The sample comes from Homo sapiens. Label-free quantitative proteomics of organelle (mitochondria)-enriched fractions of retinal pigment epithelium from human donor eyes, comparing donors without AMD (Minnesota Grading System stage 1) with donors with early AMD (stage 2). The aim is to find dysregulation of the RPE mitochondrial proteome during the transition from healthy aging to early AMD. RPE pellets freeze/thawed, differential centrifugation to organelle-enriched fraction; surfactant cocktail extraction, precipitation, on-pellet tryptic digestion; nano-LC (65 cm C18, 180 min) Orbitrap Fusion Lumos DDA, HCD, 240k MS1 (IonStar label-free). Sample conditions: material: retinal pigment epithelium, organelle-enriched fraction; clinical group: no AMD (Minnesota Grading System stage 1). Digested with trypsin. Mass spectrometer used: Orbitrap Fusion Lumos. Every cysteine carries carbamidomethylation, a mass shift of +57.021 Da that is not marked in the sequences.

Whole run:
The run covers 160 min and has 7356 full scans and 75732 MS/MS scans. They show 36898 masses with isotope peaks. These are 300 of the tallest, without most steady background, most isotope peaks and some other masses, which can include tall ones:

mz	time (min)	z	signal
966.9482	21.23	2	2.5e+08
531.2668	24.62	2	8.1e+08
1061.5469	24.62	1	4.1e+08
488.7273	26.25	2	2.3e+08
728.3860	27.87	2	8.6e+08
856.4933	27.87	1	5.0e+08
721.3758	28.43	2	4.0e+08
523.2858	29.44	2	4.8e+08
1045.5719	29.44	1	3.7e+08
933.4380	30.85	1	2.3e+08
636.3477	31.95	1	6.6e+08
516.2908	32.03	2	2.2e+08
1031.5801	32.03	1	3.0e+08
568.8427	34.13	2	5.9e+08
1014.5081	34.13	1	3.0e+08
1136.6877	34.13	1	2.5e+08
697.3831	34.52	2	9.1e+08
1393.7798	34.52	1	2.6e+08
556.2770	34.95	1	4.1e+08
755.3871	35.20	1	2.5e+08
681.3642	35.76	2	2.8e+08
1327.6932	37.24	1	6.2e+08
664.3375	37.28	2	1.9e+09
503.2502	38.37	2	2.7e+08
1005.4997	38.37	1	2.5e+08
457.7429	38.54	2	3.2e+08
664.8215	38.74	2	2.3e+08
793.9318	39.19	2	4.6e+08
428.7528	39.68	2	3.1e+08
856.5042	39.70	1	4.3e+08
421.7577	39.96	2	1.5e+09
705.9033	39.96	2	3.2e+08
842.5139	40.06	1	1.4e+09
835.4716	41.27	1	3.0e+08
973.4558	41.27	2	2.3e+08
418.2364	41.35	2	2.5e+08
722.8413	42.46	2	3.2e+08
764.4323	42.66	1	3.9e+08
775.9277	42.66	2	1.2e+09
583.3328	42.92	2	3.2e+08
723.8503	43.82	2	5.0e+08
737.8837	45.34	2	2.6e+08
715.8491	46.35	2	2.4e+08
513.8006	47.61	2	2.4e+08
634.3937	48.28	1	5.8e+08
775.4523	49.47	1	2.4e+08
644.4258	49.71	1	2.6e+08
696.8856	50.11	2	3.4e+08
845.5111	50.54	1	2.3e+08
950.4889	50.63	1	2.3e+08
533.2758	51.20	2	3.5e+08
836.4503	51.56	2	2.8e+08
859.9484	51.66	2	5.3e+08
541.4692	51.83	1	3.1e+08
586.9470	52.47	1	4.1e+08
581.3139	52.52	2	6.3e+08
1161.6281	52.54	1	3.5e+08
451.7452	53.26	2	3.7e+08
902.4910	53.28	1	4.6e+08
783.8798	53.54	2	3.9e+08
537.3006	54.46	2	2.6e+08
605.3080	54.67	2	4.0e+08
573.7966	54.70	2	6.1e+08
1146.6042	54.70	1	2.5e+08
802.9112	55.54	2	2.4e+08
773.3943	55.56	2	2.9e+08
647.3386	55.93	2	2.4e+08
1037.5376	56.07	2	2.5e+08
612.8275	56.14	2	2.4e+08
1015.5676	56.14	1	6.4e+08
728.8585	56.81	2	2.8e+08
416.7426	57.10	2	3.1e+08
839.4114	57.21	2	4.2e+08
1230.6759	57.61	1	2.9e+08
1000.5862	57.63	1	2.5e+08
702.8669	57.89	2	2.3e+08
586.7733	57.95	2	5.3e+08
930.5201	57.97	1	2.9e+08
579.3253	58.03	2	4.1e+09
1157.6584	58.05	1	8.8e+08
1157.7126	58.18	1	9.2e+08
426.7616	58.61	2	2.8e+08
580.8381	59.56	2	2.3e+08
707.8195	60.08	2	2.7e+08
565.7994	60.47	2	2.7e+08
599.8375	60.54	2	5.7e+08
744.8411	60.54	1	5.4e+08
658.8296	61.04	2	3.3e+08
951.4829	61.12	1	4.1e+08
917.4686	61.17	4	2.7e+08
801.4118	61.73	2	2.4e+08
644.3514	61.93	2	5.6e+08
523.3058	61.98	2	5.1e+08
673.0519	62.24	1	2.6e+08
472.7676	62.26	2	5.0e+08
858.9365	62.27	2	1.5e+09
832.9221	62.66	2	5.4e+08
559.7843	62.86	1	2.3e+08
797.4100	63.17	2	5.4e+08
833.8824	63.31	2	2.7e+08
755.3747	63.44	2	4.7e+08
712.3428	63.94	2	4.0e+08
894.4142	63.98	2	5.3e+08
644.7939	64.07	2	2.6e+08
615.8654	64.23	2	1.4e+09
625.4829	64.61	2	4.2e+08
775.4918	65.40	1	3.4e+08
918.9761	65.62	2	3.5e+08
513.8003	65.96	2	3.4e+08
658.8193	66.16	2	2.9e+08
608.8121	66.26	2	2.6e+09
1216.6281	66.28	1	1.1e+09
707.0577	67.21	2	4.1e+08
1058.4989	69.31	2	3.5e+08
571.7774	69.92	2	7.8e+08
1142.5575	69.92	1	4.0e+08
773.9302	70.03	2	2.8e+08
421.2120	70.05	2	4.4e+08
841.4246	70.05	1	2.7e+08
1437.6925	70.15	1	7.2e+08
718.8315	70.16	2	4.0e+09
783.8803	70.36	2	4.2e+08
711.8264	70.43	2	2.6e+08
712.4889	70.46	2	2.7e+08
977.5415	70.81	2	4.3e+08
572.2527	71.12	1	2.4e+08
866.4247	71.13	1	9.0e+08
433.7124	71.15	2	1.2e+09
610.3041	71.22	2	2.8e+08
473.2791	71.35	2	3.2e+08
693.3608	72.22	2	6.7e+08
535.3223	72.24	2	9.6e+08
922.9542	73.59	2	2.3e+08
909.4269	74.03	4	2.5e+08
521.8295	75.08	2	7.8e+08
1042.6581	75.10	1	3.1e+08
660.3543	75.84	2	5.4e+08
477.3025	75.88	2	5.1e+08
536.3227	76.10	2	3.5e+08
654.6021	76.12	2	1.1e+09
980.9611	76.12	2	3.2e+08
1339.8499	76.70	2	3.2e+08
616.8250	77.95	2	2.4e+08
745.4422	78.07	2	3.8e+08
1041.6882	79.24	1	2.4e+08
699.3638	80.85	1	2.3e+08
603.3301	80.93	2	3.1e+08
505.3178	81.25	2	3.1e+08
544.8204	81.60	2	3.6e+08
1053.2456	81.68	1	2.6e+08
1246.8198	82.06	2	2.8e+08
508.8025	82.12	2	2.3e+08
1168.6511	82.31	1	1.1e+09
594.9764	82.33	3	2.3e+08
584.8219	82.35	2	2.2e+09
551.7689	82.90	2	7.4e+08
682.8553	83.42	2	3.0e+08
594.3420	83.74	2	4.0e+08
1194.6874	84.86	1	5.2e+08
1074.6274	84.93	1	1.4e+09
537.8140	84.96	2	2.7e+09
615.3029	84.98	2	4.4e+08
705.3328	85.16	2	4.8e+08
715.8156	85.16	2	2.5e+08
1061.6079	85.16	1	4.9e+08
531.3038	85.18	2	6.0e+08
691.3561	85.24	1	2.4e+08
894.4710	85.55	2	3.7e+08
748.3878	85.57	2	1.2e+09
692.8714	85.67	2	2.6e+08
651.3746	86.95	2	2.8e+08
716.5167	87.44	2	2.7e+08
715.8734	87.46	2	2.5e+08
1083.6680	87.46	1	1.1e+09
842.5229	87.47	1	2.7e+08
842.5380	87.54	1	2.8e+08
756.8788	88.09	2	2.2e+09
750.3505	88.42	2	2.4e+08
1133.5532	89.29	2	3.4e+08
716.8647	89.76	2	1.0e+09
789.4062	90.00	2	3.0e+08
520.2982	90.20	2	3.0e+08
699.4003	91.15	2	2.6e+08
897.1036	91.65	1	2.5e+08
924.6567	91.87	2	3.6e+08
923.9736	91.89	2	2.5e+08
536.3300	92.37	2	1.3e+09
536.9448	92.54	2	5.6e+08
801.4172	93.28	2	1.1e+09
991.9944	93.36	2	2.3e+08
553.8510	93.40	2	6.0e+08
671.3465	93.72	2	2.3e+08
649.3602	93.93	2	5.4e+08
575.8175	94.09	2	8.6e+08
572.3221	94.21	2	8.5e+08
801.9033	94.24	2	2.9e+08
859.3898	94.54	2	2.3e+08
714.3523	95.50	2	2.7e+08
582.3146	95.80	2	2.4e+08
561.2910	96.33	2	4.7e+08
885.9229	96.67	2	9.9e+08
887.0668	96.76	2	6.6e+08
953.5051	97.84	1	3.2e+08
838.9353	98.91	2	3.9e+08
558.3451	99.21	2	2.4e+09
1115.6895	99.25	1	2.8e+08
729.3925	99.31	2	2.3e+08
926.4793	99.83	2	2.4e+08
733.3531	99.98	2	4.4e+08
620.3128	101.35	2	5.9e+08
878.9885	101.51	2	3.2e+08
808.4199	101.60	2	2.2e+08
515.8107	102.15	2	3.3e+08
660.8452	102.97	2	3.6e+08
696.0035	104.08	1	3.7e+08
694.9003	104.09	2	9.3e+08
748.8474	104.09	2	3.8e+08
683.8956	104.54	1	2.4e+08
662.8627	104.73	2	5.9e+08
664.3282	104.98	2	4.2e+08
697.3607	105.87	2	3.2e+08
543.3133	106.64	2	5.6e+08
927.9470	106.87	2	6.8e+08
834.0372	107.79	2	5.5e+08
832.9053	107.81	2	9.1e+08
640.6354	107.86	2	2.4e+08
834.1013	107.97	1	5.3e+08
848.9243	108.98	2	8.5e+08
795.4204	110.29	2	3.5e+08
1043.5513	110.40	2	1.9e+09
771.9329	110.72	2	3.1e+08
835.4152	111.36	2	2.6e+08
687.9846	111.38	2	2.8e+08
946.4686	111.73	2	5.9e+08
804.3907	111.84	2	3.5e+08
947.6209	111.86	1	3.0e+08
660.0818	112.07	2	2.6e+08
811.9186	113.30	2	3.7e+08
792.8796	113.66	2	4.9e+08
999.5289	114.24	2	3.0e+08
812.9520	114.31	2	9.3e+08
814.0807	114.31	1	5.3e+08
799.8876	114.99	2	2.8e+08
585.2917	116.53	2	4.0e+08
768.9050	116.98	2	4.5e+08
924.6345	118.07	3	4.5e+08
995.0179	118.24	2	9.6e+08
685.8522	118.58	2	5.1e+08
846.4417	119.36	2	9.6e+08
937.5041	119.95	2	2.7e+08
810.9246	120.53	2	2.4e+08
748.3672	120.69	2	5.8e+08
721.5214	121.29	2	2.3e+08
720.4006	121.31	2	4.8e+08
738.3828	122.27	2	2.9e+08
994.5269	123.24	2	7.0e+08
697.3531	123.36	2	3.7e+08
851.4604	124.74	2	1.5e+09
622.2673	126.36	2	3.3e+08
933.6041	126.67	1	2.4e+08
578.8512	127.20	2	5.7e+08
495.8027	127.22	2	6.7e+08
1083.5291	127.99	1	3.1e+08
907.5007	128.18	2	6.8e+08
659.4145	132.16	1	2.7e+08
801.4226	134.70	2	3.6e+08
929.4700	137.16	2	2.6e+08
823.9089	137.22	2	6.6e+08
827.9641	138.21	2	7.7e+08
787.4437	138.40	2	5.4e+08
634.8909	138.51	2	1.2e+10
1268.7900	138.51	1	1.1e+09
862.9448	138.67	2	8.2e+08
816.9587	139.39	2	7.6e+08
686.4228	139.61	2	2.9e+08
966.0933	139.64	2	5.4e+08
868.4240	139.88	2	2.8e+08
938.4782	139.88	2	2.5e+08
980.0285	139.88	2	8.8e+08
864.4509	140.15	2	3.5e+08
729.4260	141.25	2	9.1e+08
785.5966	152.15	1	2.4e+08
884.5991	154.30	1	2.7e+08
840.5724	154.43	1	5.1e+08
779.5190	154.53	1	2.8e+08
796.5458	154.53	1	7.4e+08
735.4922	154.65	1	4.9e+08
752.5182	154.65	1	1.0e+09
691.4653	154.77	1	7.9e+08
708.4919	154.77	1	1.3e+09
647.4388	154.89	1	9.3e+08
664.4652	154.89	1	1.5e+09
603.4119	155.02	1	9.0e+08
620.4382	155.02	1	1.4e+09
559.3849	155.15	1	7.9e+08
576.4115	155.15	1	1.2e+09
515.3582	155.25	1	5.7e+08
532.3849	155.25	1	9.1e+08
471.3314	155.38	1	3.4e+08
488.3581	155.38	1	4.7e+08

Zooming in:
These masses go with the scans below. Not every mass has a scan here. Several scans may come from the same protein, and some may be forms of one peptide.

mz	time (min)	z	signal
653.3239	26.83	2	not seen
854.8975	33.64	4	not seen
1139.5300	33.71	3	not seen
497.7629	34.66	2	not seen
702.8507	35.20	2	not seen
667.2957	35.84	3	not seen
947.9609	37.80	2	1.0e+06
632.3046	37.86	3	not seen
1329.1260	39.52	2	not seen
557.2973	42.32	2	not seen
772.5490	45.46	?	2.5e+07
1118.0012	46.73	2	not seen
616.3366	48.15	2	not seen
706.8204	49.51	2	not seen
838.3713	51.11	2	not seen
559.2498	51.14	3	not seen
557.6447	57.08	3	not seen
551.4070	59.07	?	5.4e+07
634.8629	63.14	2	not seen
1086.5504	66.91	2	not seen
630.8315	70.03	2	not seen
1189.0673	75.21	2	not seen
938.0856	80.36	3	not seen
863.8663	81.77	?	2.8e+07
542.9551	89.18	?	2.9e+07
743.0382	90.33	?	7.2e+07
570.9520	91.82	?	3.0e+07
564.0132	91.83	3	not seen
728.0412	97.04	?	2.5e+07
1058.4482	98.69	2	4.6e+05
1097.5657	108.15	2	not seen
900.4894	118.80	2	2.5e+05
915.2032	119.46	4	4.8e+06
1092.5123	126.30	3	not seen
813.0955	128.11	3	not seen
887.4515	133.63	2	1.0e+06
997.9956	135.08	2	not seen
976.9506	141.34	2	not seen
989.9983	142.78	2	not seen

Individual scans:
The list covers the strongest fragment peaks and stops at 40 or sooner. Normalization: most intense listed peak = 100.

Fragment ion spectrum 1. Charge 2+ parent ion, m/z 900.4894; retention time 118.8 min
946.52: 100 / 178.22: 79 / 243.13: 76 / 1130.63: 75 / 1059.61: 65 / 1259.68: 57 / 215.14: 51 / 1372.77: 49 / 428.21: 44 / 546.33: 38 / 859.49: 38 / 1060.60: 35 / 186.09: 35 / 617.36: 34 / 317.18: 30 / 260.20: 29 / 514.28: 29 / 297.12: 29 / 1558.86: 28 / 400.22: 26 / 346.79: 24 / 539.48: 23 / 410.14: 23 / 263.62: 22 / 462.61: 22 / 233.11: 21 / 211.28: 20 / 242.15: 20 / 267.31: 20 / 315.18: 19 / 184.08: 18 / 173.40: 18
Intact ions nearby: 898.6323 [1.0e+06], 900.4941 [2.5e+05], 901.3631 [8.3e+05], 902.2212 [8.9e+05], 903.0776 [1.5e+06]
Peaks accounted for: {"260.20": "y2", "546.33": "y5", "617.36": "y6", "859.49": "y8", "946.52": "y9", "1059.61": "y10", "1130.63": "y11", "1259.68": "y12", "1372.77": "y13", "243.13": "b2", "428.21": "b4", "215.14": "a2", "400.22": "a4", "186.09": "internal GQ", "242.15": "internal QL"}
Likeliest peptide: LEGQLEALSLEASQALK
Conf.: 99%

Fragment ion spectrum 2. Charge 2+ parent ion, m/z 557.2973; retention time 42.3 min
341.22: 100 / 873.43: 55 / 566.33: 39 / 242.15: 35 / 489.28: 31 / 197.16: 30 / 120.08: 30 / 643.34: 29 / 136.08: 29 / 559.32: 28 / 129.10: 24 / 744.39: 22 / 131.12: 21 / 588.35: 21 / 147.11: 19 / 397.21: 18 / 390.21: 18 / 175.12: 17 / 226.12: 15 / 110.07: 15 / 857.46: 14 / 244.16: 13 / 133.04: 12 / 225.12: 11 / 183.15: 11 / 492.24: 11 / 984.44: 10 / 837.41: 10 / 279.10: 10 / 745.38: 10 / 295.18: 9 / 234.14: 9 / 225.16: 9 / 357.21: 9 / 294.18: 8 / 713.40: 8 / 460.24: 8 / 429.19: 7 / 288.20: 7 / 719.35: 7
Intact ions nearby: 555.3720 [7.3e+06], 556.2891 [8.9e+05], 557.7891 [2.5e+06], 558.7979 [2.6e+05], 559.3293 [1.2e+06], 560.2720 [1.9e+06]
Peaks accounted for: {"175.12": "y1", "288.20": "y2", "643.34": "y5", "744.39": "y6"}
Likeliest peptide: GAQLTPEELR
Conf.: 90%

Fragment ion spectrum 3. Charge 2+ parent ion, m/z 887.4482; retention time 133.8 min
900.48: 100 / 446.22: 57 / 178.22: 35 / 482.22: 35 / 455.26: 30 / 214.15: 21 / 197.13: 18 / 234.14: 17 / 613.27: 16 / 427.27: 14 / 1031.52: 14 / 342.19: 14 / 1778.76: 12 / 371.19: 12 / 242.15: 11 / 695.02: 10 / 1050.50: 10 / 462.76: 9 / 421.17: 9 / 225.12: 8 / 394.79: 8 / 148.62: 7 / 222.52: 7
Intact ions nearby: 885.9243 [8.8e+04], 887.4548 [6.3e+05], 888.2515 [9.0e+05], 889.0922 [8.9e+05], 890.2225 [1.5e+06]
Peaks accounted for: {"234.14": "y2", "446.22": "y4", "900.48": "y8", "1031.52": "y9", "242.15": "b2", "371.19": "b3", "225.12": "b2-NH3", "482.22": "b5-NH3", "613.27": "b6-NH3", "214.15": "a2", "342.19": "internal LMP", "455.26": "internal PPFI"}
Likeliest peptide: QLEAGMLMPPFIPDSK
Conf.: 90%

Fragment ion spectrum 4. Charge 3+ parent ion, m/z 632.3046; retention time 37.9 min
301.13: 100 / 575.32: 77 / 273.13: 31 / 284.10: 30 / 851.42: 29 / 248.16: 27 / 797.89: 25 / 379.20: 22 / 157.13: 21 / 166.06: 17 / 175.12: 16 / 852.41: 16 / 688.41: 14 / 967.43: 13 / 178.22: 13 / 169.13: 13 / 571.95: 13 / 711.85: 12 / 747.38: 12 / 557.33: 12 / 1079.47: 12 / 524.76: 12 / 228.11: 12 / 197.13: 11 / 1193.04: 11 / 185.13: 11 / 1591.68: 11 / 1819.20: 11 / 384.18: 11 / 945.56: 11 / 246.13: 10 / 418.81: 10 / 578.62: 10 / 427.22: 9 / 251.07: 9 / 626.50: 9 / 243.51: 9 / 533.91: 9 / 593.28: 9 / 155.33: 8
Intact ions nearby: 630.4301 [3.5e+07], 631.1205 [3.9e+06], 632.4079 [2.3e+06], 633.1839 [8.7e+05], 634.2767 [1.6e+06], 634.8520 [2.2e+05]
Peaks accounted for: {"248.16": "y2", "379.20": "y3", "575.32": "y5", "688.41": "y6", "945.56": "y8", "711.85": "y13++", "747.38": "y14++", "797.89": "y15++", "301.13": "b2", "273.13": "a2", "169.13": "internal PV-CO", "197.13": "internal PV"}
Likeliest peptide: YHTAMSDGSEKIPVMTK
Conf.: 99%

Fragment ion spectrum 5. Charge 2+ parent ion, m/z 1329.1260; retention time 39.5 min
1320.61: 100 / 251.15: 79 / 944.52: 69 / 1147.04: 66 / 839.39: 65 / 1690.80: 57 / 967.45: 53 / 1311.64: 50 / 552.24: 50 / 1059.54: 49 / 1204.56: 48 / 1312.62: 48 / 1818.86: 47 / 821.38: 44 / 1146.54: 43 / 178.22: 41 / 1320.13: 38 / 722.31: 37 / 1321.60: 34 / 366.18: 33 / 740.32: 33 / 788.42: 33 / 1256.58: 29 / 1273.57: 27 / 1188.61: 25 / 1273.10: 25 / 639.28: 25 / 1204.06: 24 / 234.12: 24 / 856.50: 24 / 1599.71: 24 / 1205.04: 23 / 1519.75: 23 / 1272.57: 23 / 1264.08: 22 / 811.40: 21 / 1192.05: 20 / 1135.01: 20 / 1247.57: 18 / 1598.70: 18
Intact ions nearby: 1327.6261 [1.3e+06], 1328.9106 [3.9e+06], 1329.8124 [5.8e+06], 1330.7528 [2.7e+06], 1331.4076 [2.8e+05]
Peaks accounted for: {"788.42": "y7", "944.52": "y8", "1059.54": "y9", "1519.75": "y13", "1690.80": "y15", "1818.86": "y16", "1146.54": "y21++", "1204.06": "y22++", "1272.57": "y23++", "251.15": "b2", "366.18": "b3", "552.24": "b5", "639.28": "b6", "740.32": "b7", "839.39": "b8", "967.45": "b9", "1598.70": "b15", "1135.01": "b21++", "1264.08": "y23-NH3++", "722.31": "b7-H2O", "821.38": "b8-H2O", "1247.57": "b23-NH3++", "811.40": "a8", "1320.13": "parent-H2O++", "1320.61": "parent-NH3++", "1147.04": "y21++ isotope", "1204.56": "y22++ isotope"}
Likeliest peptide: LHDGESTVQGNSMLEDRPTSNLEK
Conf.: 99%

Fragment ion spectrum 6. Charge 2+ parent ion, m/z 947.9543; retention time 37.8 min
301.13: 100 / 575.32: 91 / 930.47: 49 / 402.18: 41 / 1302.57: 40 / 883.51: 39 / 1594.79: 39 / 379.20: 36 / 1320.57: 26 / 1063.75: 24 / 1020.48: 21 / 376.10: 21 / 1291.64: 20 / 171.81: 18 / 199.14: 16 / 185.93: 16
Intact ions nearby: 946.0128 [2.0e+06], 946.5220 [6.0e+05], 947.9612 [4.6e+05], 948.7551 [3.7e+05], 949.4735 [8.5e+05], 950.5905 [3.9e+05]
The same neutral mass as scan 4, in a different charge state and at about the same time. Recurring here: scan 4's b2, y3 and y5.
Peaks accounted for: {"379.20": "y3", "575.32": "y5", "1291.64": "y12", "1594.79": "y15", "301.13": "b2", "402.18": "b3", "1320.57": "b12", "1302.57": "b12-H2O"}
Likeliest peptide: YHTAMSDGSEKIPVMTK
Conf.: 90%

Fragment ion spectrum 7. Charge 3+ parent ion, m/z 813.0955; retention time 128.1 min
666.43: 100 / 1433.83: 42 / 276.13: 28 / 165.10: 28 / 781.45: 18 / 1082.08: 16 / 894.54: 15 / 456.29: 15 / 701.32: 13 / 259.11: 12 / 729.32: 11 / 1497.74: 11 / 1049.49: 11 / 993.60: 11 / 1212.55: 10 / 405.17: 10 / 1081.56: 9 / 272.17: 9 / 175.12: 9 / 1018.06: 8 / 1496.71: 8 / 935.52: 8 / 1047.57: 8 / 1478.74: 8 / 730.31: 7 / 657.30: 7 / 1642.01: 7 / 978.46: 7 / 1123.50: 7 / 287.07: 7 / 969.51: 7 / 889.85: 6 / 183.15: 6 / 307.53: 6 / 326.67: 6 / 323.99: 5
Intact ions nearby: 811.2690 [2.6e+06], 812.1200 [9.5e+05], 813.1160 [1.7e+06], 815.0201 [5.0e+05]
Peaks accounted for: {"175.12": "y1", "456.29": "y4", "666.43": "y6", "781.45": "y7", "894.54": "y8", "993.60": "y9", "1433.83": "y13", "935.52": "y17++", "1081.56": "y19++", "276.13": "b2", "405.17": "b3", "259.11": "b2-NH3", "657.30": "b11-H2O++"}
Likeliest peptide: FQEYIDAHPETIVLDPLPAIR
Conf.: 99%

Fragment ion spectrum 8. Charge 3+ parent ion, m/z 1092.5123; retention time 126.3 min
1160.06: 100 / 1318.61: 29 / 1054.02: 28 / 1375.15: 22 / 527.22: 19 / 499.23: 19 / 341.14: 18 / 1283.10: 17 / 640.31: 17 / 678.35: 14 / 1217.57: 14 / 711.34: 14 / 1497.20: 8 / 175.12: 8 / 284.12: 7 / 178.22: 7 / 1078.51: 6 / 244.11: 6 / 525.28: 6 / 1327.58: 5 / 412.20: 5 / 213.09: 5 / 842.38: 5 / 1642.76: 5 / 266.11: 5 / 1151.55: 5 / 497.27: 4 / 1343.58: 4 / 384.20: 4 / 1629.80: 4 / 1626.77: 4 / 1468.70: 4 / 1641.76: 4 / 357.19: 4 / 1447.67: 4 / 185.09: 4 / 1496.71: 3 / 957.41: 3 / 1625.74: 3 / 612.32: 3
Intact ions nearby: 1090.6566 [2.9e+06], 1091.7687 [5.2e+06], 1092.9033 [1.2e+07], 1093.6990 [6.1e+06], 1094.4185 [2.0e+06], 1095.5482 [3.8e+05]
Peaks accounted for: {"175.12": "y1", "678.35": "y5", "1078.51": "y8", "1054.02": "y19++", "1160.06": "y21++", "1217.57": "y22++", "1283.10": "y23++", "1318.61": "y24++", "1375.15": "y25++", "1496.71": "y27++", "213.09": "b2", "284.12": "b3", "341.14": "b4", "527.22": "b5", "640.31": "b6", "711.34": "b7", "842.38": "b8", "957.41": "b9", "1447.67": "y12-NH3", "1151.55": "y21-NH3++", "266.11": "b3-H2O", "185.09": "a2", "499.23": "a5", "244.11": "internal GW", "357.19": "internal GWL", "412.20": "internal PAGW", "525.28": "internal PAGWL", "1497.20": "y27++ isotope"}
Likeliest peptide: DPAGWLAMDPDSGQVTAVGTLDREDEQFVR
Conf.: 90%

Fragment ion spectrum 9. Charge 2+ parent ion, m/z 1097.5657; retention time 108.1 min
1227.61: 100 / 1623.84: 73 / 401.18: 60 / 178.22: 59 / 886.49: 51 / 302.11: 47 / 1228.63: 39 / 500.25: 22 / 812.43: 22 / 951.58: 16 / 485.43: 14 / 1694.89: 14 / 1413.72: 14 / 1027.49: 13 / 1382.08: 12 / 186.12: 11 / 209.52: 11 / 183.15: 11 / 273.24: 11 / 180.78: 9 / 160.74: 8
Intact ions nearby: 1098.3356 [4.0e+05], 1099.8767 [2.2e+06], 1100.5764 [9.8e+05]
Peaks accounted for: {"886.49": "y8", "1227.61": "y11", "1413.72": "y13", "1623.84": "y15", "812.43": "y15++", "1694.89": "y16", "302.11": "b2", "401.18": "b3", "500.25": "b4"}
Likeliest peptide: DWVVAPISVPEN[Deamidated]GKGPFPQR
Conf.: 90%

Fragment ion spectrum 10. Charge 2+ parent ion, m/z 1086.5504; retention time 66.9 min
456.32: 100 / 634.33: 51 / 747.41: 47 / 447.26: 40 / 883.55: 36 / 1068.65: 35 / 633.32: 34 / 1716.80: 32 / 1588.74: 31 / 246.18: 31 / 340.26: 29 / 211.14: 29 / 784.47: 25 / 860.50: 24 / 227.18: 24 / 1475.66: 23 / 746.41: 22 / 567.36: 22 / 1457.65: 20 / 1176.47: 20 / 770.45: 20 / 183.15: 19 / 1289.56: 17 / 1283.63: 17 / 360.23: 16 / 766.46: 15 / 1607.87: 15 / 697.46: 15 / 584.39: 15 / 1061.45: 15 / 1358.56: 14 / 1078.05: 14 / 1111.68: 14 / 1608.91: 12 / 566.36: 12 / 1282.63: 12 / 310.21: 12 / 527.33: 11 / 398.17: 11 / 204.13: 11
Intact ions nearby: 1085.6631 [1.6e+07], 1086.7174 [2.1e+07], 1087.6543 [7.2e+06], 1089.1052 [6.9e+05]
Peaks accounted for: {"246.18": "y2", "456.32": "y4", "584.39": "y5", "697.46": "y6", "1111.68": "y10", "1607.87": "y15", "1061.45": "b11", "1176.47": "b12", "1289.56": "b13", "1475.66": "b15", "1588.74": "b16", "1716.80": "b17", "567.36": "y5-NH3", "1358.56": "b14-H2O", "1457.65": "b15-H2O", "1078.05": "parent-NH3++", "183.15": "internal PI-CO", "211.14": "internal PI", "310.21": "internal PIV"}
Likeliest peptide: STSSAMSGSHQDLSVIQPIVK
Conf.: 90%

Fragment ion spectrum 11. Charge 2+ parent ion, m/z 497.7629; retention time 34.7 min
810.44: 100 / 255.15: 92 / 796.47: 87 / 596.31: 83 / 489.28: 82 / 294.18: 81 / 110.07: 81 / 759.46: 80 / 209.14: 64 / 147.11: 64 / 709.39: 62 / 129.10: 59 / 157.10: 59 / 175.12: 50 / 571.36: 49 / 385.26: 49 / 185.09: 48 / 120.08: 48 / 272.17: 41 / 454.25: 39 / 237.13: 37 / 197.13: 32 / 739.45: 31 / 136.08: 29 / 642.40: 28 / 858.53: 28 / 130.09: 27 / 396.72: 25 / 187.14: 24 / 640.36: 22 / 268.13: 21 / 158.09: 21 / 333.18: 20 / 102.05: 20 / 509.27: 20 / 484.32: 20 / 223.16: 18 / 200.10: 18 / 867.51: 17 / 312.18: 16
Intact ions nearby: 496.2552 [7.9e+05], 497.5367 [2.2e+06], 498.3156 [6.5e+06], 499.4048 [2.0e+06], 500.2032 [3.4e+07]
Peaks accounted for: {"147.11": "y1", "294.18": "y2", "509.27": "y4", "596.31": "y5", "709.39": "y6", "810.44": "y7", "454.25": "y8++", "185.09": "b2", "129.10": "y1-H2O", "130.09": "y1-NH3", "396.72": "y7-H2O++", "268.13": "b3-H2O", "157.10": "a2", "120.08": "imm(F)"}
Likeliest peptide: SPTLSSQFK
Conf.: 99%
Likely interfering peptide: QAGPASVPLR, charge 2, m/z 498.28; its peaks: y1 175.12, b2 200.10, y3 385.26, y4 484.32, y5 571.36, y6 642.40, y7 739.45, y8 796.47, y9 867.51

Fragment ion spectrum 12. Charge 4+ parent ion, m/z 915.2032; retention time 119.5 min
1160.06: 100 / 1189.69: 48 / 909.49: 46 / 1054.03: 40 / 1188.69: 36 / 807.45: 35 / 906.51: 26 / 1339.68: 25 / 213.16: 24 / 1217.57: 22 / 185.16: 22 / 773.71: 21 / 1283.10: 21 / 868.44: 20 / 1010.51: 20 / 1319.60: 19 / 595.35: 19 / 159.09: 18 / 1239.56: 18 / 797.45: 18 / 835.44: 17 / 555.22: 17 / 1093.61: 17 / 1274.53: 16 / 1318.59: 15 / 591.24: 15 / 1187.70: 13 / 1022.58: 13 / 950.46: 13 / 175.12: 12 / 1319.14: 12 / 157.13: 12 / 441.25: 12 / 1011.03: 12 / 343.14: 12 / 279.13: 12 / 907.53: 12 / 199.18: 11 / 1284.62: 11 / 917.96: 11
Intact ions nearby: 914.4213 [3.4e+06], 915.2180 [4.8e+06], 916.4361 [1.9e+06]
Relative to scan 8, this peptide measures about 382.27 Da heavier. Recurring here: that scan's y1, y19++, y21++, y22++, y23++ and y24++. Shifted by that mass: that scan's b2 to 595.35 (b5 here), b5 to 909.49 (b8 here), b6 to 1022.58 (b9 here), b7 to 1093.61 (b10 here), b9 to 1339.68 (b12 here).
Peaks accounted for: {"175.12": "y1", "868.44": "y15++", "917.96": "y16++", "1010.51": "y18++", "1054.03": "y19++", "1160.06": "y21++", "773.71": "y21+++", "1217.57": "y22++", "1283.10": "y23++", "1318.59": "y24++", "595.35": "b5", "909.49": "b8", "1022.58": "b9", "1093.61": "b10", "1339.68": "b12", "199.18": "a2", "159.09": "imm(W)"}
Likeliest peptide: ILRDPAGWLAMDPDSGQVTAVGTLDREDEQFVR
Conf.: 90%

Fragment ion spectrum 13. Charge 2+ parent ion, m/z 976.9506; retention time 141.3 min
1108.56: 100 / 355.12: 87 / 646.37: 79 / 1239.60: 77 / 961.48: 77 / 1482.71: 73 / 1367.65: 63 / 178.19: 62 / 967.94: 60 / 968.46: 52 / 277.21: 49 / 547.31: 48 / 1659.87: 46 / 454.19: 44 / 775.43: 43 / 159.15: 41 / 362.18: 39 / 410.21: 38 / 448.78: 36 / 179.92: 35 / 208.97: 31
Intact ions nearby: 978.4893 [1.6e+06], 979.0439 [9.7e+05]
Peaks accounted for: {"547.31": "y4", "646.37": "y5", "775.43": "y6", "961.48": "y7", "1108.56": "y8", "1239.60": "y9", "1367.65": "y10", "1482.71": "y11", "355.12": "b3-NH3", "454.19": "b4-NH3", "967.94": "parent-H2O++"}
Likeliest peptide: QQDVDQMFWEVMQLR
Conf.: 99%

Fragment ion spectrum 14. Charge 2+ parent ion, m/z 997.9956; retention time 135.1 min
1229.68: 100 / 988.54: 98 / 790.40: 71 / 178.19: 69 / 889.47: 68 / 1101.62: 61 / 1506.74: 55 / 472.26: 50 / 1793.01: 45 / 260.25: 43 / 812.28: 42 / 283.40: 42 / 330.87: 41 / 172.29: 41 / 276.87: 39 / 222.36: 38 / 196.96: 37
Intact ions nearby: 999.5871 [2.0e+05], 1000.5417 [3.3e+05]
Peaks accounted for: {"790.40": "y7", "889.47": "y8", "988.54": "y9", "1101.62": "y10", "1229.68": "y11"}
Likeliest peptide: DLMENYQIVVSNLATER
Conf.: 90%

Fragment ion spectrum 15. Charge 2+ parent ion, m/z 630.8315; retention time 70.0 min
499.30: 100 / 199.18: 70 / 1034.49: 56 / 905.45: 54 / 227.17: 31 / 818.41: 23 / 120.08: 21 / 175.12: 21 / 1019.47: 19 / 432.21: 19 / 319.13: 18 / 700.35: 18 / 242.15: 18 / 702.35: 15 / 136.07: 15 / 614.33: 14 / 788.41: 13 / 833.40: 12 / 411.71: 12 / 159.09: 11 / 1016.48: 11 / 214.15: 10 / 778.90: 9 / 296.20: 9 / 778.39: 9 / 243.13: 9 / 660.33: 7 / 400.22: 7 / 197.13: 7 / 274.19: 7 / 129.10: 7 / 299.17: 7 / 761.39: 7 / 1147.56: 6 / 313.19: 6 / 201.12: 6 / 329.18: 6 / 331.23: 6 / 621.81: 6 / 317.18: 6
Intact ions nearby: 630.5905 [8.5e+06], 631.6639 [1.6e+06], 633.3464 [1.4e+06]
Peaks accounted for: {"175.12": "y1", "499.30": "y4", "614.33": "y5", "761.39": "y6", "818.41": "y7", "905.45": "y8", "1034.49": "y9", "1147.56": "y10", "227.17": "b2", "1016.48": "y9-H2O", "199.18": "a2", "243.13": "internal LE", "120.08": "imm(F)"}
Likeliest peptide: LLESGFDPNIR
Conf.: 99%

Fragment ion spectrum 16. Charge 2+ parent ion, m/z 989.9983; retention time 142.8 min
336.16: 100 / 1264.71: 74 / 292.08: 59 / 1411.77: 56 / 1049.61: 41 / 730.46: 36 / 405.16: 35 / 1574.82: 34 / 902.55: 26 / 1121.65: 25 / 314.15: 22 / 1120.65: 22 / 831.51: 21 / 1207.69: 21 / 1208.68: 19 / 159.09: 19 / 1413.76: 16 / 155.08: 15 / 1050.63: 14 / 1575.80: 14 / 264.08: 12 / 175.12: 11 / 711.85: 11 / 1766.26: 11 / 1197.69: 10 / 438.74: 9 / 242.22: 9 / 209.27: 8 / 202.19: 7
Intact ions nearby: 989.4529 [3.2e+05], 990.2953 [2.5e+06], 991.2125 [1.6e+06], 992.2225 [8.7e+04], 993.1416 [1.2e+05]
Peaks accounted for: {"175.12": "y1", "730.46": "y6", "831.51": "y7", "902.55": "y8", "1049.61": "y9", "1120.65": "y10", "1207.69": "y11", "1264.71": "y12", "1411.77": "y13", "1574.82": "y14", "292.08": "b2", "405.16": "b3", "264.08": "a2", "1121.65": "y10 isotope"}
Likeliest peptide: MCLYFGSAFATPFLVVR
Conf.: 99%

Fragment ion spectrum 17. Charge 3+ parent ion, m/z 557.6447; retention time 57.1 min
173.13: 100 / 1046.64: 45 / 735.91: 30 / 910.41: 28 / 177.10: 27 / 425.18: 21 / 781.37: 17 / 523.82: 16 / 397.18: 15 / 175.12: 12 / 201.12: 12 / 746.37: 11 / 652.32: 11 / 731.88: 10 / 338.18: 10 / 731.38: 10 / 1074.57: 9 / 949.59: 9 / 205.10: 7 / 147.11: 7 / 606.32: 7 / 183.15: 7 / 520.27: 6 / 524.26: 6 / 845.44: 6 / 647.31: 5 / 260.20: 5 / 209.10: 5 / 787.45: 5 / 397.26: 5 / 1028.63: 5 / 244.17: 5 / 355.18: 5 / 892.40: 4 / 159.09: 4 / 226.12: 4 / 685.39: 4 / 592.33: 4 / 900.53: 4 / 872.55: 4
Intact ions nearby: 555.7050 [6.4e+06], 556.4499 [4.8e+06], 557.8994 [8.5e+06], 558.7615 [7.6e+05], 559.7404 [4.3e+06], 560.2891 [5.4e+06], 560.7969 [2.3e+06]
Peaks accounted for: {"147.11": "y1", "260.20": "y2", "397.26": "y3", "949.59": "y9", "1046.64": "y10", "523.82": "y10++", "685.39": "y13++", "735.91": "y14++", "201.12": "b2", "1028.63": "y10-H2O", "173.13": "a2", "209.10": "internal AH", "425.18": "internal TDAH"}
Likeliest peptide: SITDAHPPGTAILHIK
Conf.: 90%

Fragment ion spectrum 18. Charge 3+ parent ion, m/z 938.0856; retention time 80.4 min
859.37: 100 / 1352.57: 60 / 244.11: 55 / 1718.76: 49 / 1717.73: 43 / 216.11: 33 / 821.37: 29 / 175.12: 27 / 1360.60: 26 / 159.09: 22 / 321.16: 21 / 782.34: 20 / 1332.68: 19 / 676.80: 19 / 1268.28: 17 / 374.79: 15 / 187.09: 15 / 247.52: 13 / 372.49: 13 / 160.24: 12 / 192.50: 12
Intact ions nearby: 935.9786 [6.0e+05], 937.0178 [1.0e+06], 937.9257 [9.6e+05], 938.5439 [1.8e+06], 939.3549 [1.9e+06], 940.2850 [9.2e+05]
Peaks accounted for: {"175.12": "y1", "821.37": "y8", "1352.57": "y13", "676.80": "y13++", "782.34": "y15++", "1717.73": "y17", "859.37": "y17++", "244.11": "b2", "216.11": "a2", "159.09": "imm(W)"}
Likeliest peptide: GWFTSGSSTALPGPNPSTMDSGSGDKDR
Conf.: 60%

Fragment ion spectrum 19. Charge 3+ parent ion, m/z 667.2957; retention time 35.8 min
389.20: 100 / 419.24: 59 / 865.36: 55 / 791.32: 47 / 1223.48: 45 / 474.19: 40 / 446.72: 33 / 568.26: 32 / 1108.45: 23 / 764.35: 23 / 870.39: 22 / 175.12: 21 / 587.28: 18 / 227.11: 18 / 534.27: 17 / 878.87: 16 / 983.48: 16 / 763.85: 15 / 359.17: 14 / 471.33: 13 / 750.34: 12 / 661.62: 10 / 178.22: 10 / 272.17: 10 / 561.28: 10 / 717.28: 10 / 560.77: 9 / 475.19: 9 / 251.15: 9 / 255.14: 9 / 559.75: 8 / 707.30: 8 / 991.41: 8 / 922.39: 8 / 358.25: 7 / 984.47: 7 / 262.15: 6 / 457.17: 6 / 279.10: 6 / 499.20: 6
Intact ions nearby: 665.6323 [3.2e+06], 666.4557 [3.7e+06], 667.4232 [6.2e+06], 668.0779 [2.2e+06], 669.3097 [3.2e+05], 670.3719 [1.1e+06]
Peaks accounted for: {"175.12": "y1", "272.17": "y2", "419.24": "y3", "534.27": "y4", "389.20": "y6++", "446.72": "y7++", "568.26": "y9++", "707.30": "y11++", "763.85": "y12++", "878.87": "y14++", "359.17": "b3", "474.19": "b4", "587.28": "b5", "750.34": "b6", "865.36": "b7", "1108.45": "b9", "1223.48": "b10", "791.32": "b13++", "255.14": "y2-NH3", "227.11": "b2-NH3", "457.17": "b4-NH3", "661.62": "parent-NH3+++", "279.10": "internal YD", "764.35": "y12++ isotope"}
Likeliest peptide: SRDDLYDQDDSRDFPR
Conf.: 99%

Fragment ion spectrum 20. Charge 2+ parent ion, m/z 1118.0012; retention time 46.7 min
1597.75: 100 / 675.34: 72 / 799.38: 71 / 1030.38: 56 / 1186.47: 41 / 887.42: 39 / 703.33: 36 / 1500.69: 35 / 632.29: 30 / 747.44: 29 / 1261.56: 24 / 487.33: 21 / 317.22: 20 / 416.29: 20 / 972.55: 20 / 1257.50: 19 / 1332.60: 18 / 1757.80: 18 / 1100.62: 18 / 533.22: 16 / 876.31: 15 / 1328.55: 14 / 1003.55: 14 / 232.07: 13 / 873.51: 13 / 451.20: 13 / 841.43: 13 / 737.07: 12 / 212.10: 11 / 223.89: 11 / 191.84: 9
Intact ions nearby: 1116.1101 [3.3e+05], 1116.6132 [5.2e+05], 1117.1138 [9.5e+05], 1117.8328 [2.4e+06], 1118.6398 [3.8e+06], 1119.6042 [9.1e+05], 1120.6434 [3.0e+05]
Peaks accounted for: {"675.34": "y7", "887.42": "y9", "1261.56": "y13", "1332.60": "y14", "1500.69": "y16", "1597.75": "y17", "799.38": "y17++"}
Likeliest peptide: ASTAFCPPAASSEAPDGPSSTAR
Conf.: 90%

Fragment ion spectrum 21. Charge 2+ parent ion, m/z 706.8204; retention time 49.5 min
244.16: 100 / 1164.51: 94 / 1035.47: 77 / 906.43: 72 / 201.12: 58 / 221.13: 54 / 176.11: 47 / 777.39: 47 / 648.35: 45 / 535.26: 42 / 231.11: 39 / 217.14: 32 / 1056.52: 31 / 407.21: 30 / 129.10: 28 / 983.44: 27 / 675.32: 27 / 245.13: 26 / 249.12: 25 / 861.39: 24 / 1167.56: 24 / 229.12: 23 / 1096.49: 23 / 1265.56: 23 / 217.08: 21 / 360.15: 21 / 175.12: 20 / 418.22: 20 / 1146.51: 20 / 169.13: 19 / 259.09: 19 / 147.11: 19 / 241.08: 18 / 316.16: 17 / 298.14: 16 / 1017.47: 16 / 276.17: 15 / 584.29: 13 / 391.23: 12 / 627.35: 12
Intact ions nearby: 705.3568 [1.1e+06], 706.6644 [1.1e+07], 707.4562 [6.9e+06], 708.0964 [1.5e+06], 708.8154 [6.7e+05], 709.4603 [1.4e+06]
Peaks accounted for: {"175.12": "y1", "276.17": "y2", "407.21": "y3", "535.26": "y4", "648.35": "y5", "777.39": "y6", "906.43": "y7", "1035.47": "y8", "1164.51": "y9", "1265.56": "y10", "249.12": "b2", "316.16": "y5-NH3++", "1017.47": "y8-H2O", "1146.51": "y9-H2O", "231.11": "b2-H2O", "360.15": "b3-H2O", "221.13": "a2", "241.08": "internal EE-H2O", "259.09": "internal EE"}
Likeliest peptide: FTEEEELQMTR
Conf.: 99%

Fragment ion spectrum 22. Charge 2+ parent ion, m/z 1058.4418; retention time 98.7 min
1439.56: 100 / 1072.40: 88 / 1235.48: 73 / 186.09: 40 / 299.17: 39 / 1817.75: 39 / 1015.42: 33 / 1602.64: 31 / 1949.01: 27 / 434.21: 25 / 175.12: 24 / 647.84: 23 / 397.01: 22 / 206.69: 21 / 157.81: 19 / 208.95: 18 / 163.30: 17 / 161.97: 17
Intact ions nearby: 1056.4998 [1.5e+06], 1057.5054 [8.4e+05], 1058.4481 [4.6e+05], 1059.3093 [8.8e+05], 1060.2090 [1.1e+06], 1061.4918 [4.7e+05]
Peaks accounted for: {"175.12": "y1", "1072.40": "y9", "1235.48": "y10", "1439.56": "y12", "1602.64": "y13", "186.09": "b2", "299.17": "b3"}
Likeliest peptide: NALTNYGFYGCYCGWGGR
Conf.: 90%

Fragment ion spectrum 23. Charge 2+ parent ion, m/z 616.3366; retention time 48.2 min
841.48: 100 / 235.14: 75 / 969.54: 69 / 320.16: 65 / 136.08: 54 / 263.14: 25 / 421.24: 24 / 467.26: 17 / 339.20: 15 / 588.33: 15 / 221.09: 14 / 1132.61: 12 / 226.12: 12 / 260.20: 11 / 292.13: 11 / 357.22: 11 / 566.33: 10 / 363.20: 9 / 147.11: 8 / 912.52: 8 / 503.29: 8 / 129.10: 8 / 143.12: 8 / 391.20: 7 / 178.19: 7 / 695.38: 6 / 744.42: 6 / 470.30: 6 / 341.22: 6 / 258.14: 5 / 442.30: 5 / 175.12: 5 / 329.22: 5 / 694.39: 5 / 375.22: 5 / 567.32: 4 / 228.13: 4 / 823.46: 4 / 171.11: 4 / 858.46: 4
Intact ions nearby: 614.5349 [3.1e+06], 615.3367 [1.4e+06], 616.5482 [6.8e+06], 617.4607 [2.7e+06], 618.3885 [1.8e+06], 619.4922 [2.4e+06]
Peaks accounted for: {"147.11": "y1", "375.22": "y3", "503.29": "y4", "744.42": "y6", "841.48": "y7", "421.24": "y7++", "912.52": "y8", "969.54": "y9", "1132.61": "y10", "263.14": "b2", "320.16": "b3", "391.20": "b4", "129.10": "y1-H2O", "258.14": "y2-H2O", "357.22": "y3-H2O", "823.46": "y7-H2O", "235.14": "a2", "363.20": "a4", "221.09": "internal YG", "226.12": "internal PQ", "228.13": "internal QV", "292.13": "internal YGA", "339.20": "internal PQL", "341.22": "internal LQV", "467.26": "internal PQLQ", "566.33": "internal PQLQV", "136.08": "imm(Y)"}
Likeliest peptide: VYGAPQLQVEK
Conf.: 99%

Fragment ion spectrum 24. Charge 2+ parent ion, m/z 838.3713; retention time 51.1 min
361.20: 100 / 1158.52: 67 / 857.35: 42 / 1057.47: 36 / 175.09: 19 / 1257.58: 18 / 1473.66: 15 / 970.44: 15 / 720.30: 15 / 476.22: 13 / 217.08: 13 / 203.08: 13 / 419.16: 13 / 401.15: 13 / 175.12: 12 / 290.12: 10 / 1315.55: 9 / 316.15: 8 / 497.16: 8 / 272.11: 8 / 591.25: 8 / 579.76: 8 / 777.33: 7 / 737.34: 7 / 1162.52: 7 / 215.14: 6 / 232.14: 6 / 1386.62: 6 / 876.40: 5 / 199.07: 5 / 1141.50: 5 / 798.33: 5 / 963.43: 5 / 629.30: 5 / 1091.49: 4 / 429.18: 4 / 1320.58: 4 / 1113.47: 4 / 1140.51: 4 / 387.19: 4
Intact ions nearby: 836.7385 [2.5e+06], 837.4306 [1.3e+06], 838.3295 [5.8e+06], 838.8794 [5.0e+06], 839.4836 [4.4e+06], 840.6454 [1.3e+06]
Peaks accounted for: {"175.12": "y1", "361.20": "y2", "476.22": "y3", "591.25": "y4", "720.30": "y5", "857.35": "y6", "970.44": "y7", "1057.47": "y8", "1158.52": "y9", "579.76": "y9++", "1257.58": "y10", "629.30": "y10++", "1386.62": "y11", "1473.66": "y12", "737.34": "y12++", "203.08": "b2", "290.12": "b3", "419.16": "b4", "1315.55": "b12", "1140.51": "y9-H2O", "1141.50": "y9-NH3", "272.11": "b3-H2O", "401.15": "b4-H2O", "175.09": "a2", "199.07": "internal SE-H2O", "217.08": "internal SE", "316.15": "internal SEV", "497.16": "internal HEDD"}
Likeliest peptide: AMSEVTSLHEDDWR
Conf.: 99%

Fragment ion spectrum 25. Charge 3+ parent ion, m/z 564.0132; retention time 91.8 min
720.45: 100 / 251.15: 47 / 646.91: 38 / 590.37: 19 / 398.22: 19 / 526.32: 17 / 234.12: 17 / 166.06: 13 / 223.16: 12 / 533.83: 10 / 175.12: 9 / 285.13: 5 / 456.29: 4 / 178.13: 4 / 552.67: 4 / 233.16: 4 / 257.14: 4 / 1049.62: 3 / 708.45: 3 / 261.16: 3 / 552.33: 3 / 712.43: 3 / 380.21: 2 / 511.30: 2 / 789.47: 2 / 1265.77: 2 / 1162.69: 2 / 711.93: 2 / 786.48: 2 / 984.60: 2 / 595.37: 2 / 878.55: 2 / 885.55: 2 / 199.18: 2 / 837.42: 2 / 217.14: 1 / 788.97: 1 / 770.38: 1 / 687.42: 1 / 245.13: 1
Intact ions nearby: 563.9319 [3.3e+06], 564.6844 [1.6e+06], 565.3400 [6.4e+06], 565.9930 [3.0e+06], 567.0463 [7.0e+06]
Peaks accounted for: {"175.12": "y1", "456.29": "y4", "533.83": "y10++", "590.37": "y11++", "646.91": "y12++", "720.45": "y13++", "788.97": "y14++", "526.32": "y14+++", "251.15": "b2", "398.22": "b3", "511.30": "b4", "595.37": "y5-NH3", "708.45": "y6-NH3", "878.55": "y8-NH3", "1049.62": "y10-NH3", "711.93": "y13-NH3++", "380.21": "b3-H2O", "223.16": "a2", "233.16": "internal FI-CO", "257.14": "internal HF-CO", "261.16": "internal FI", "285.13": "internal HF", "712.43": "y13-NH3++ isotope", "789.47": "y14++ isotope"}
Likeliest peptide: LHFIIGNGILRPALR
Conf.: 99%

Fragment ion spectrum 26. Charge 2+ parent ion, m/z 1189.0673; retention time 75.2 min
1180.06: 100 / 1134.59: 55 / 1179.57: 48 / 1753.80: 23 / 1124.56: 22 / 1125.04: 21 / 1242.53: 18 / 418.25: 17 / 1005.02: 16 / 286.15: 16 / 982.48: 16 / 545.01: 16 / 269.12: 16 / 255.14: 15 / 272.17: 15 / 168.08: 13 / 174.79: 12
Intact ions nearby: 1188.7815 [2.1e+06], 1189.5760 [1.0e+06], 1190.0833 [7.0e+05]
Peaks accounted for: {"272.17": "y2", "1134.59": "y10", "286.15": "b2", "1242.53": "b10", "255.14": "y2-NH3", "269.12": "b2-NH3", "1179.57": "parent-H2O++", "1180.06": "parent-NH3++"}
Likeliest peptide: ERPQLAECEEPSIYSPAFPR isolated at M+1
Conf.: 60%

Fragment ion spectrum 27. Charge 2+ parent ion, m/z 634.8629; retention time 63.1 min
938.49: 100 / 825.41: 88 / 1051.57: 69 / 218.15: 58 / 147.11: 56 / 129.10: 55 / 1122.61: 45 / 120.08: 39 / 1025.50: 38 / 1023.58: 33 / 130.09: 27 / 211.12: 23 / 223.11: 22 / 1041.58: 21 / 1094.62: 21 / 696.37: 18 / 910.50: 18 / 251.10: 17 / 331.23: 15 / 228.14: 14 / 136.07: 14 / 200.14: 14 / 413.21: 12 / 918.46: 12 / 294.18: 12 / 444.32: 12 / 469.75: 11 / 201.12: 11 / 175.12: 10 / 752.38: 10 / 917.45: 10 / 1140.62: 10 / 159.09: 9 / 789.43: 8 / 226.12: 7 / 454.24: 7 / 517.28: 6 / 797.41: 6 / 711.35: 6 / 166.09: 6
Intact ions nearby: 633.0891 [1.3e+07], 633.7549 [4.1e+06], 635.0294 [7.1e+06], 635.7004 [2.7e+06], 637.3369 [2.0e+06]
Peaks accounted for: {"147.11": "y1", "218.15": "y2", "331.23": "y3", "444.32": "y4", "1041.58": "y9", "228.14": "b2", "454.24": "b4", "696.37": "b6", "825.41": "b7", "413.21": "b7++", "938.49": "b8", "469.75": "b8++", "1051.57": "b9", "1122.61": "b10", "129.10": "y1-H2O", "130.09": "y1-NH3", "200.14": "y2-H2O", "201.12": "y2-NH3", "1023.58": "y9-H2O", "211.12": "b2-NH3", "517.28": "b9-H2O++", "797.41": "a7", "910.50": "a8", "1094.62": "a10", "711.35": "internal PELEEL"}
Likeliest peptide: ARPELEELLAK
Conf.: 99%

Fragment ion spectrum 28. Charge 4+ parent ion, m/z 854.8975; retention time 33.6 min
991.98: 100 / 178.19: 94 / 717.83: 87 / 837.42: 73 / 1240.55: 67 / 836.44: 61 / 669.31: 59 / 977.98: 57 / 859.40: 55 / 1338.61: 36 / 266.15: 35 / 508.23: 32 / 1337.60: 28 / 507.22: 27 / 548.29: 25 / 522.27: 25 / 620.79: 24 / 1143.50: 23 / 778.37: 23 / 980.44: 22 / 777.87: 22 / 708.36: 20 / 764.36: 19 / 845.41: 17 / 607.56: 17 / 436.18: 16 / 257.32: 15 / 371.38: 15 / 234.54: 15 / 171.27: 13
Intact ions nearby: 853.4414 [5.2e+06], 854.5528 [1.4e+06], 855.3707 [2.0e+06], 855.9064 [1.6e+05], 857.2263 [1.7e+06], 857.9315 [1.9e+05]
Peaks accounted for: {"548.29": "y5", "764.36": "y7", "980.44": "y9", "1143.50": "y10", "1240.55": "y11", "620.79": "y11++", "1337.60": "y12", "669.31": "y12++", "717.83": "y13++", "777.87": "b12++", "859.40": "b13++", "991.98": "b16++", "266.15": "internal PPA", "778.37": "b12++ isotope", "1338.61": "y12 isotope"}
Likeliest peptide: RRPHKEEEEEAYYPPAPPPYSETDSQASR
Conf.: 90%

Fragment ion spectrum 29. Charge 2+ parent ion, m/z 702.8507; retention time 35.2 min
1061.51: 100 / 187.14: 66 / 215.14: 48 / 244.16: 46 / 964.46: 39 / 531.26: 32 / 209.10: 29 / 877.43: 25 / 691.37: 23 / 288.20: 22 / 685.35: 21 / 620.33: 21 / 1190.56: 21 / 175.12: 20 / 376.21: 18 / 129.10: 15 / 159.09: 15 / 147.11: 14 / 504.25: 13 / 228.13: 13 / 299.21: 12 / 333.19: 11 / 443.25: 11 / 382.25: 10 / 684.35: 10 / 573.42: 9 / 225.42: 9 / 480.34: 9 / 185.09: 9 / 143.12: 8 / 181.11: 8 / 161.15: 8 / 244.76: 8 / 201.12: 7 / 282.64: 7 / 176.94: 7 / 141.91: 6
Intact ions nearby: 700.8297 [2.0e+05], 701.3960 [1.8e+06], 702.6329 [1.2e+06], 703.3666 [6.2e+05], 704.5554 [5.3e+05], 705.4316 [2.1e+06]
Peaks accounted for: {"175.12": "y1", "620.33": "y6", "691.37": "y7", "877.43": "y9", "964.46": "y10", "1061.51": "y11", "531.26": "y11++", "1190.56": "y12", "215.14": "b2", "187.14": "a2", "185.09": "internal PS", "201.12": "internal SL"}
Likeliest peptide: TLEPSGEASTSLGR
Conf.: 99%

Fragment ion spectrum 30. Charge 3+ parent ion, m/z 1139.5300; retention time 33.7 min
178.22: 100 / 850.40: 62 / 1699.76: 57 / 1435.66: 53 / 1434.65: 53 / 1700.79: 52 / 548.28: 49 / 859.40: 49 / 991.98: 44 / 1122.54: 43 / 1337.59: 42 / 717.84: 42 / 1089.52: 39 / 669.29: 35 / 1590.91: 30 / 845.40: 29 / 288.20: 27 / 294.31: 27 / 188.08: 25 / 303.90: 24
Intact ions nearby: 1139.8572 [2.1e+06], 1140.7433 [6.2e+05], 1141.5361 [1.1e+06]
Same neutral mass as scan 28, at another charge and at about the same time. Recurring here: scan 28's b13++, b16++, y5, y12, y12++ and y13++.
Peaks accounted for: {"548.28": "y5", "1337.59": "y12", "669.29": "y12++", "1434.65": "y13", "717.84": "y13++", "1699.76": "y16", "850.40": "y16++", "1435.66": "y25++", "859.40": "b13++", "991.98": "b16++", "1700.79": "b13-NH3"}
Likeliest peptide: RRPHKEEEEEAYYPPAPPPYSETDSQASR
Conf.: 60%

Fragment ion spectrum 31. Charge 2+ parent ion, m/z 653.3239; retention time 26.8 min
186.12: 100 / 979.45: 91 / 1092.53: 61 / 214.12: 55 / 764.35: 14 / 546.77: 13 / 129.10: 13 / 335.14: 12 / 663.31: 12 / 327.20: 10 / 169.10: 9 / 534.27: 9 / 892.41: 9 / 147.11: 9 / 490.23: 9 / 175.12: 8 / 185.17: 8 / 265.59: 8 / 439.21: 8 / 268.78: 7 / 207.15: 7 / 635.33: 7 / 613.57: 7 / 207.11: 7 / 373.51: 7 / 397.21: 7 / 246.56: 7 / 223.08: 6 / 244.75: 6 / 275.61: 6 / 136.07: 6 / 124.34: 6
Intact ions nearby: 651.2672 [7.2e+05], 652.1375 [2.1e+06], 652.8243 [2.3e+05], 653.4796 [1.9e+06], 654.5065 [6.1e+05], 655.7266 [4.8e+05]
Peaks accounted for: {"147.11": "y1", "397.21": "y3", "534.27": "y4", "663.31": "y5", "764.35": "y6", "892.41": "y7", "979.45": "y8", "490.23": "y8++", "1092.53": "y9", "546.77": "y9++", "214.12": "b2", "327.20": "b3", "129.10": "y1-H2O", "186.12": "a2", "136.07": "imm(Y)"}
Likeliest peptide: NVISQTEHSYK
Conf.: 99%

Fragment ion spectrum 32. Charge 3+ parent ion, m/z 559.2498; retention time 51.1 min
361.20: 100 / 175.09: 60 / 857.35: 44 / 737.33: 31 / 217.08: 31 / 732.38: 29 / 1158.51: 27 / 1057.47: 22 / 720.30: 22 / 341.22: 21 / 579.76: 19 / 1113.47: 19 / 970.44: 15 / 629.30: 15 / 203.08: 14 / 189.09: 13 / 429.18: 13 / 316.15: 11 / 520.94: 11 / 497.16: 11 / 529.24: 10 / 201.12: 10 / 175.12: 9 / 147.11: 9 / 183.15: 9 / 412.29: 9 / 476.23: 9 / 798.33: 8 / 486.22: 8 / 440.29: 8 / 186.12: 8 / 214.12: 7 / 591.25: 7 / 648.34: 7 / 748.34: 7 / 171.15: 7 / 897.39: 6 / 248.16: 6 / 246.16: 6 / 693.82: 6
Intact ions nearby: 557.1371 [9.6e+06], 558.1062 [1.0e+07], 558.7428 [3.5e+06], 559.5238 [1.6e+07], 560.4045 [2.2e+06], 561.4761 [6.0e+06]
Same neutral mass as scan 24, in a different charge state and at about the same time. Recurring here: scan 24's y5, y6, y7, y8, y9, y9++, y10++ and y12++.
Peaks accounted for: {"175.12": "y1", "361.20": "y2", "476.23": "y3", "591.25": "y4", "720.30": "y5", "857.35": "y6", "429.18": "y6++", "970.44": "y7", "1057.47": "y8", "529.24": "y8++", "1158.51": "y9", "579.76": "y9++", "629.30": "y10++", "693.82": "y11++", "737.33": "y12++", "203.08": "b2", "175.09": "a2", "189.09": "internal TS", "201.12": "internal VT", "217.08": "internal SE", "316.15": "internal SEV", "497.16": "internal HEDD"}
Likeliest peptide: AMSEVTSLHEDDWR
Conf.: 99%

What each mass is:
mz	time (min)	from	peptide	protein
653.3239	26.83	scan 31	NVISQTEHSYK	EXTL3
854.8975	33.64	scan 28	RRPHKEEEEEAYYPPAPPPYSETDSQASR	LSR
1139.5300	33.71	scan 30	RRPHKEEEEEAYYPPAPPPYSETDSQASR (uncertain)	LSR, if the peptide is right
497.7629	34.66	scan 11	SPTLSSQFK	MYO7A
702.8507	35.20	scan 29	TLEPSGEASTSLGR	HPS6
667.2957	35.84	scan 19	SRDDLYDQDDSRDFPR	LSR
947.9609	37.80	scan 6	YHTAMSDGSEKIPVMTK	MYO7A
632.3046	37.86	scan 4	YHTAMSDGSEKIPVMTK	MYO7A
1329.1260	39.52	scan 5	LHDGESTVQGNSMLEDRPTSNLEK	MYO7A
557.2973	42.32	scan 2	GAQLTPEELR	HPS6
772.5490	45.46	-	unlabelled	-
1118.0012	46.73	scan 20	ASTAFCPPAASSEAPDGPSSTAR	PITPNM1
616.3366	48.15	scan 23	VYGAPQLQVEK	MGAT1
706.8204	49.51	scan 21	FTEEEELQMTR	PRODH
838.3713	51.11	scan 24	AMSEVTSLHEDDWR	LSR
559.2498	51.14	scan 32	AMSEVTSLHEDDWR	LSR
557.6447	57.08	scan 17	SITDAHPPGTAILHIK	VPS8
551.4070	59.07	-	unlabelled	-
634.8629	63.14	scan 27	ARPELEELLAK	MRPL48
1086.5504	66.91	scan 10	STSSAMSGSHQDLSVIQPIVK	RAB3IP
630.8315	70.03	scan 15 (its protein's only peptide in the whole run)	LLESGFDPNIR	ANKRD46 (rests on one peptide)
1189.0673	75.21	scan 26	ERPQLAECEEPSIYSPAFPR isolated at M+1 (uncertain)	PITPNM1, if the peptide is right
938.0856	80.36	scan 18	GWFTSGSSTALPGPNPSTMDSGSGDKDR (uncertain)	KIAA1191, if the peptide is right
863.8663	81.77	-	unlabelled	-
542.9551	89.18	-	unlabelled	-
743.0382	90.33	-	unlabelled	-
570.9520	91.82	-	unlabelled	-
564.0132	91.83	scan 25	LHFIIGNGILRPALR	MYO7A
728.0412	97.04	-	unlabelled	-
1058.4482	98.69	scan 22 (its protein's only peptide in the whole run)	NALTNYGFYGCYCGWGGR	PLA2G5 (rests on one peptide)
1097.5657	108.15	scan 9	DWVVAPISVPEN[Deamidated]GKGPFPQR	CDH3
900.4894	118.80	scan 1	LEGQLEALSLEASQALK	GOLGA3
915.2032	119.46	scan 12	ILRDPAGWLAMDPDSGQVTAVGTLDREDEQFVR	CDH3
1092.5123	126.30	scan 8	DPAGWLAMDPDSGQVTAVGTLDREDEQFVR	CDH3
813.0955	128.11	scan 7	FQEYIDAHPETIVLDPLPAIR	ITPK1
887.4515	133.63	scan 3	QLEAGMLMPPFIPDSK	GRK1
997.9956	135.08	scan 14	DLMENYQIVVSNLATER	MYO9B
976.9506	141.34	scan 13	QQDVDQMFWEVMQLR	RAB3IP
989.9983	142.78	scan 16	MCLYFGSAFATPFLVVR	COX7C

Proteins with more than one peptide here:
- Scans 2 and 29: 2 peptides of BLOC-2 complex member HPS6 (HPS6, Q86YV9). These scans cover residues 167-180 and 418-427 of its 775 residues.
- Scans 4, 5, 6, 11 and 25: 4 peptides of Unconventional myosin-VIIa (MYO7A, Q13402). These scans cover residues 607-615, 1057-1073 and 1130-1168 of its 2215 residues.
- Scans 8, 9 and 12: 3 peptides of Cadherin-3 (CDH3, P22223). These scans cover residues 108-127 and 478-510 of its 829 residues.
- Scans 10 and 13: 2 peptides of Rab-3A-interacting protein (RAB3IP, Q96QF0). These scans cover residues 288-308 and 447-461 of its 476 residues.
- Scans 19, 24, 28 and 32: 3 peptides of Lipolysis-stimulated lipoprotein receptor (LSR, Q86X29). These scans cover residues 430-443, 530-545 and 604-632 of its 649 residues. Scan 30 may belong here too.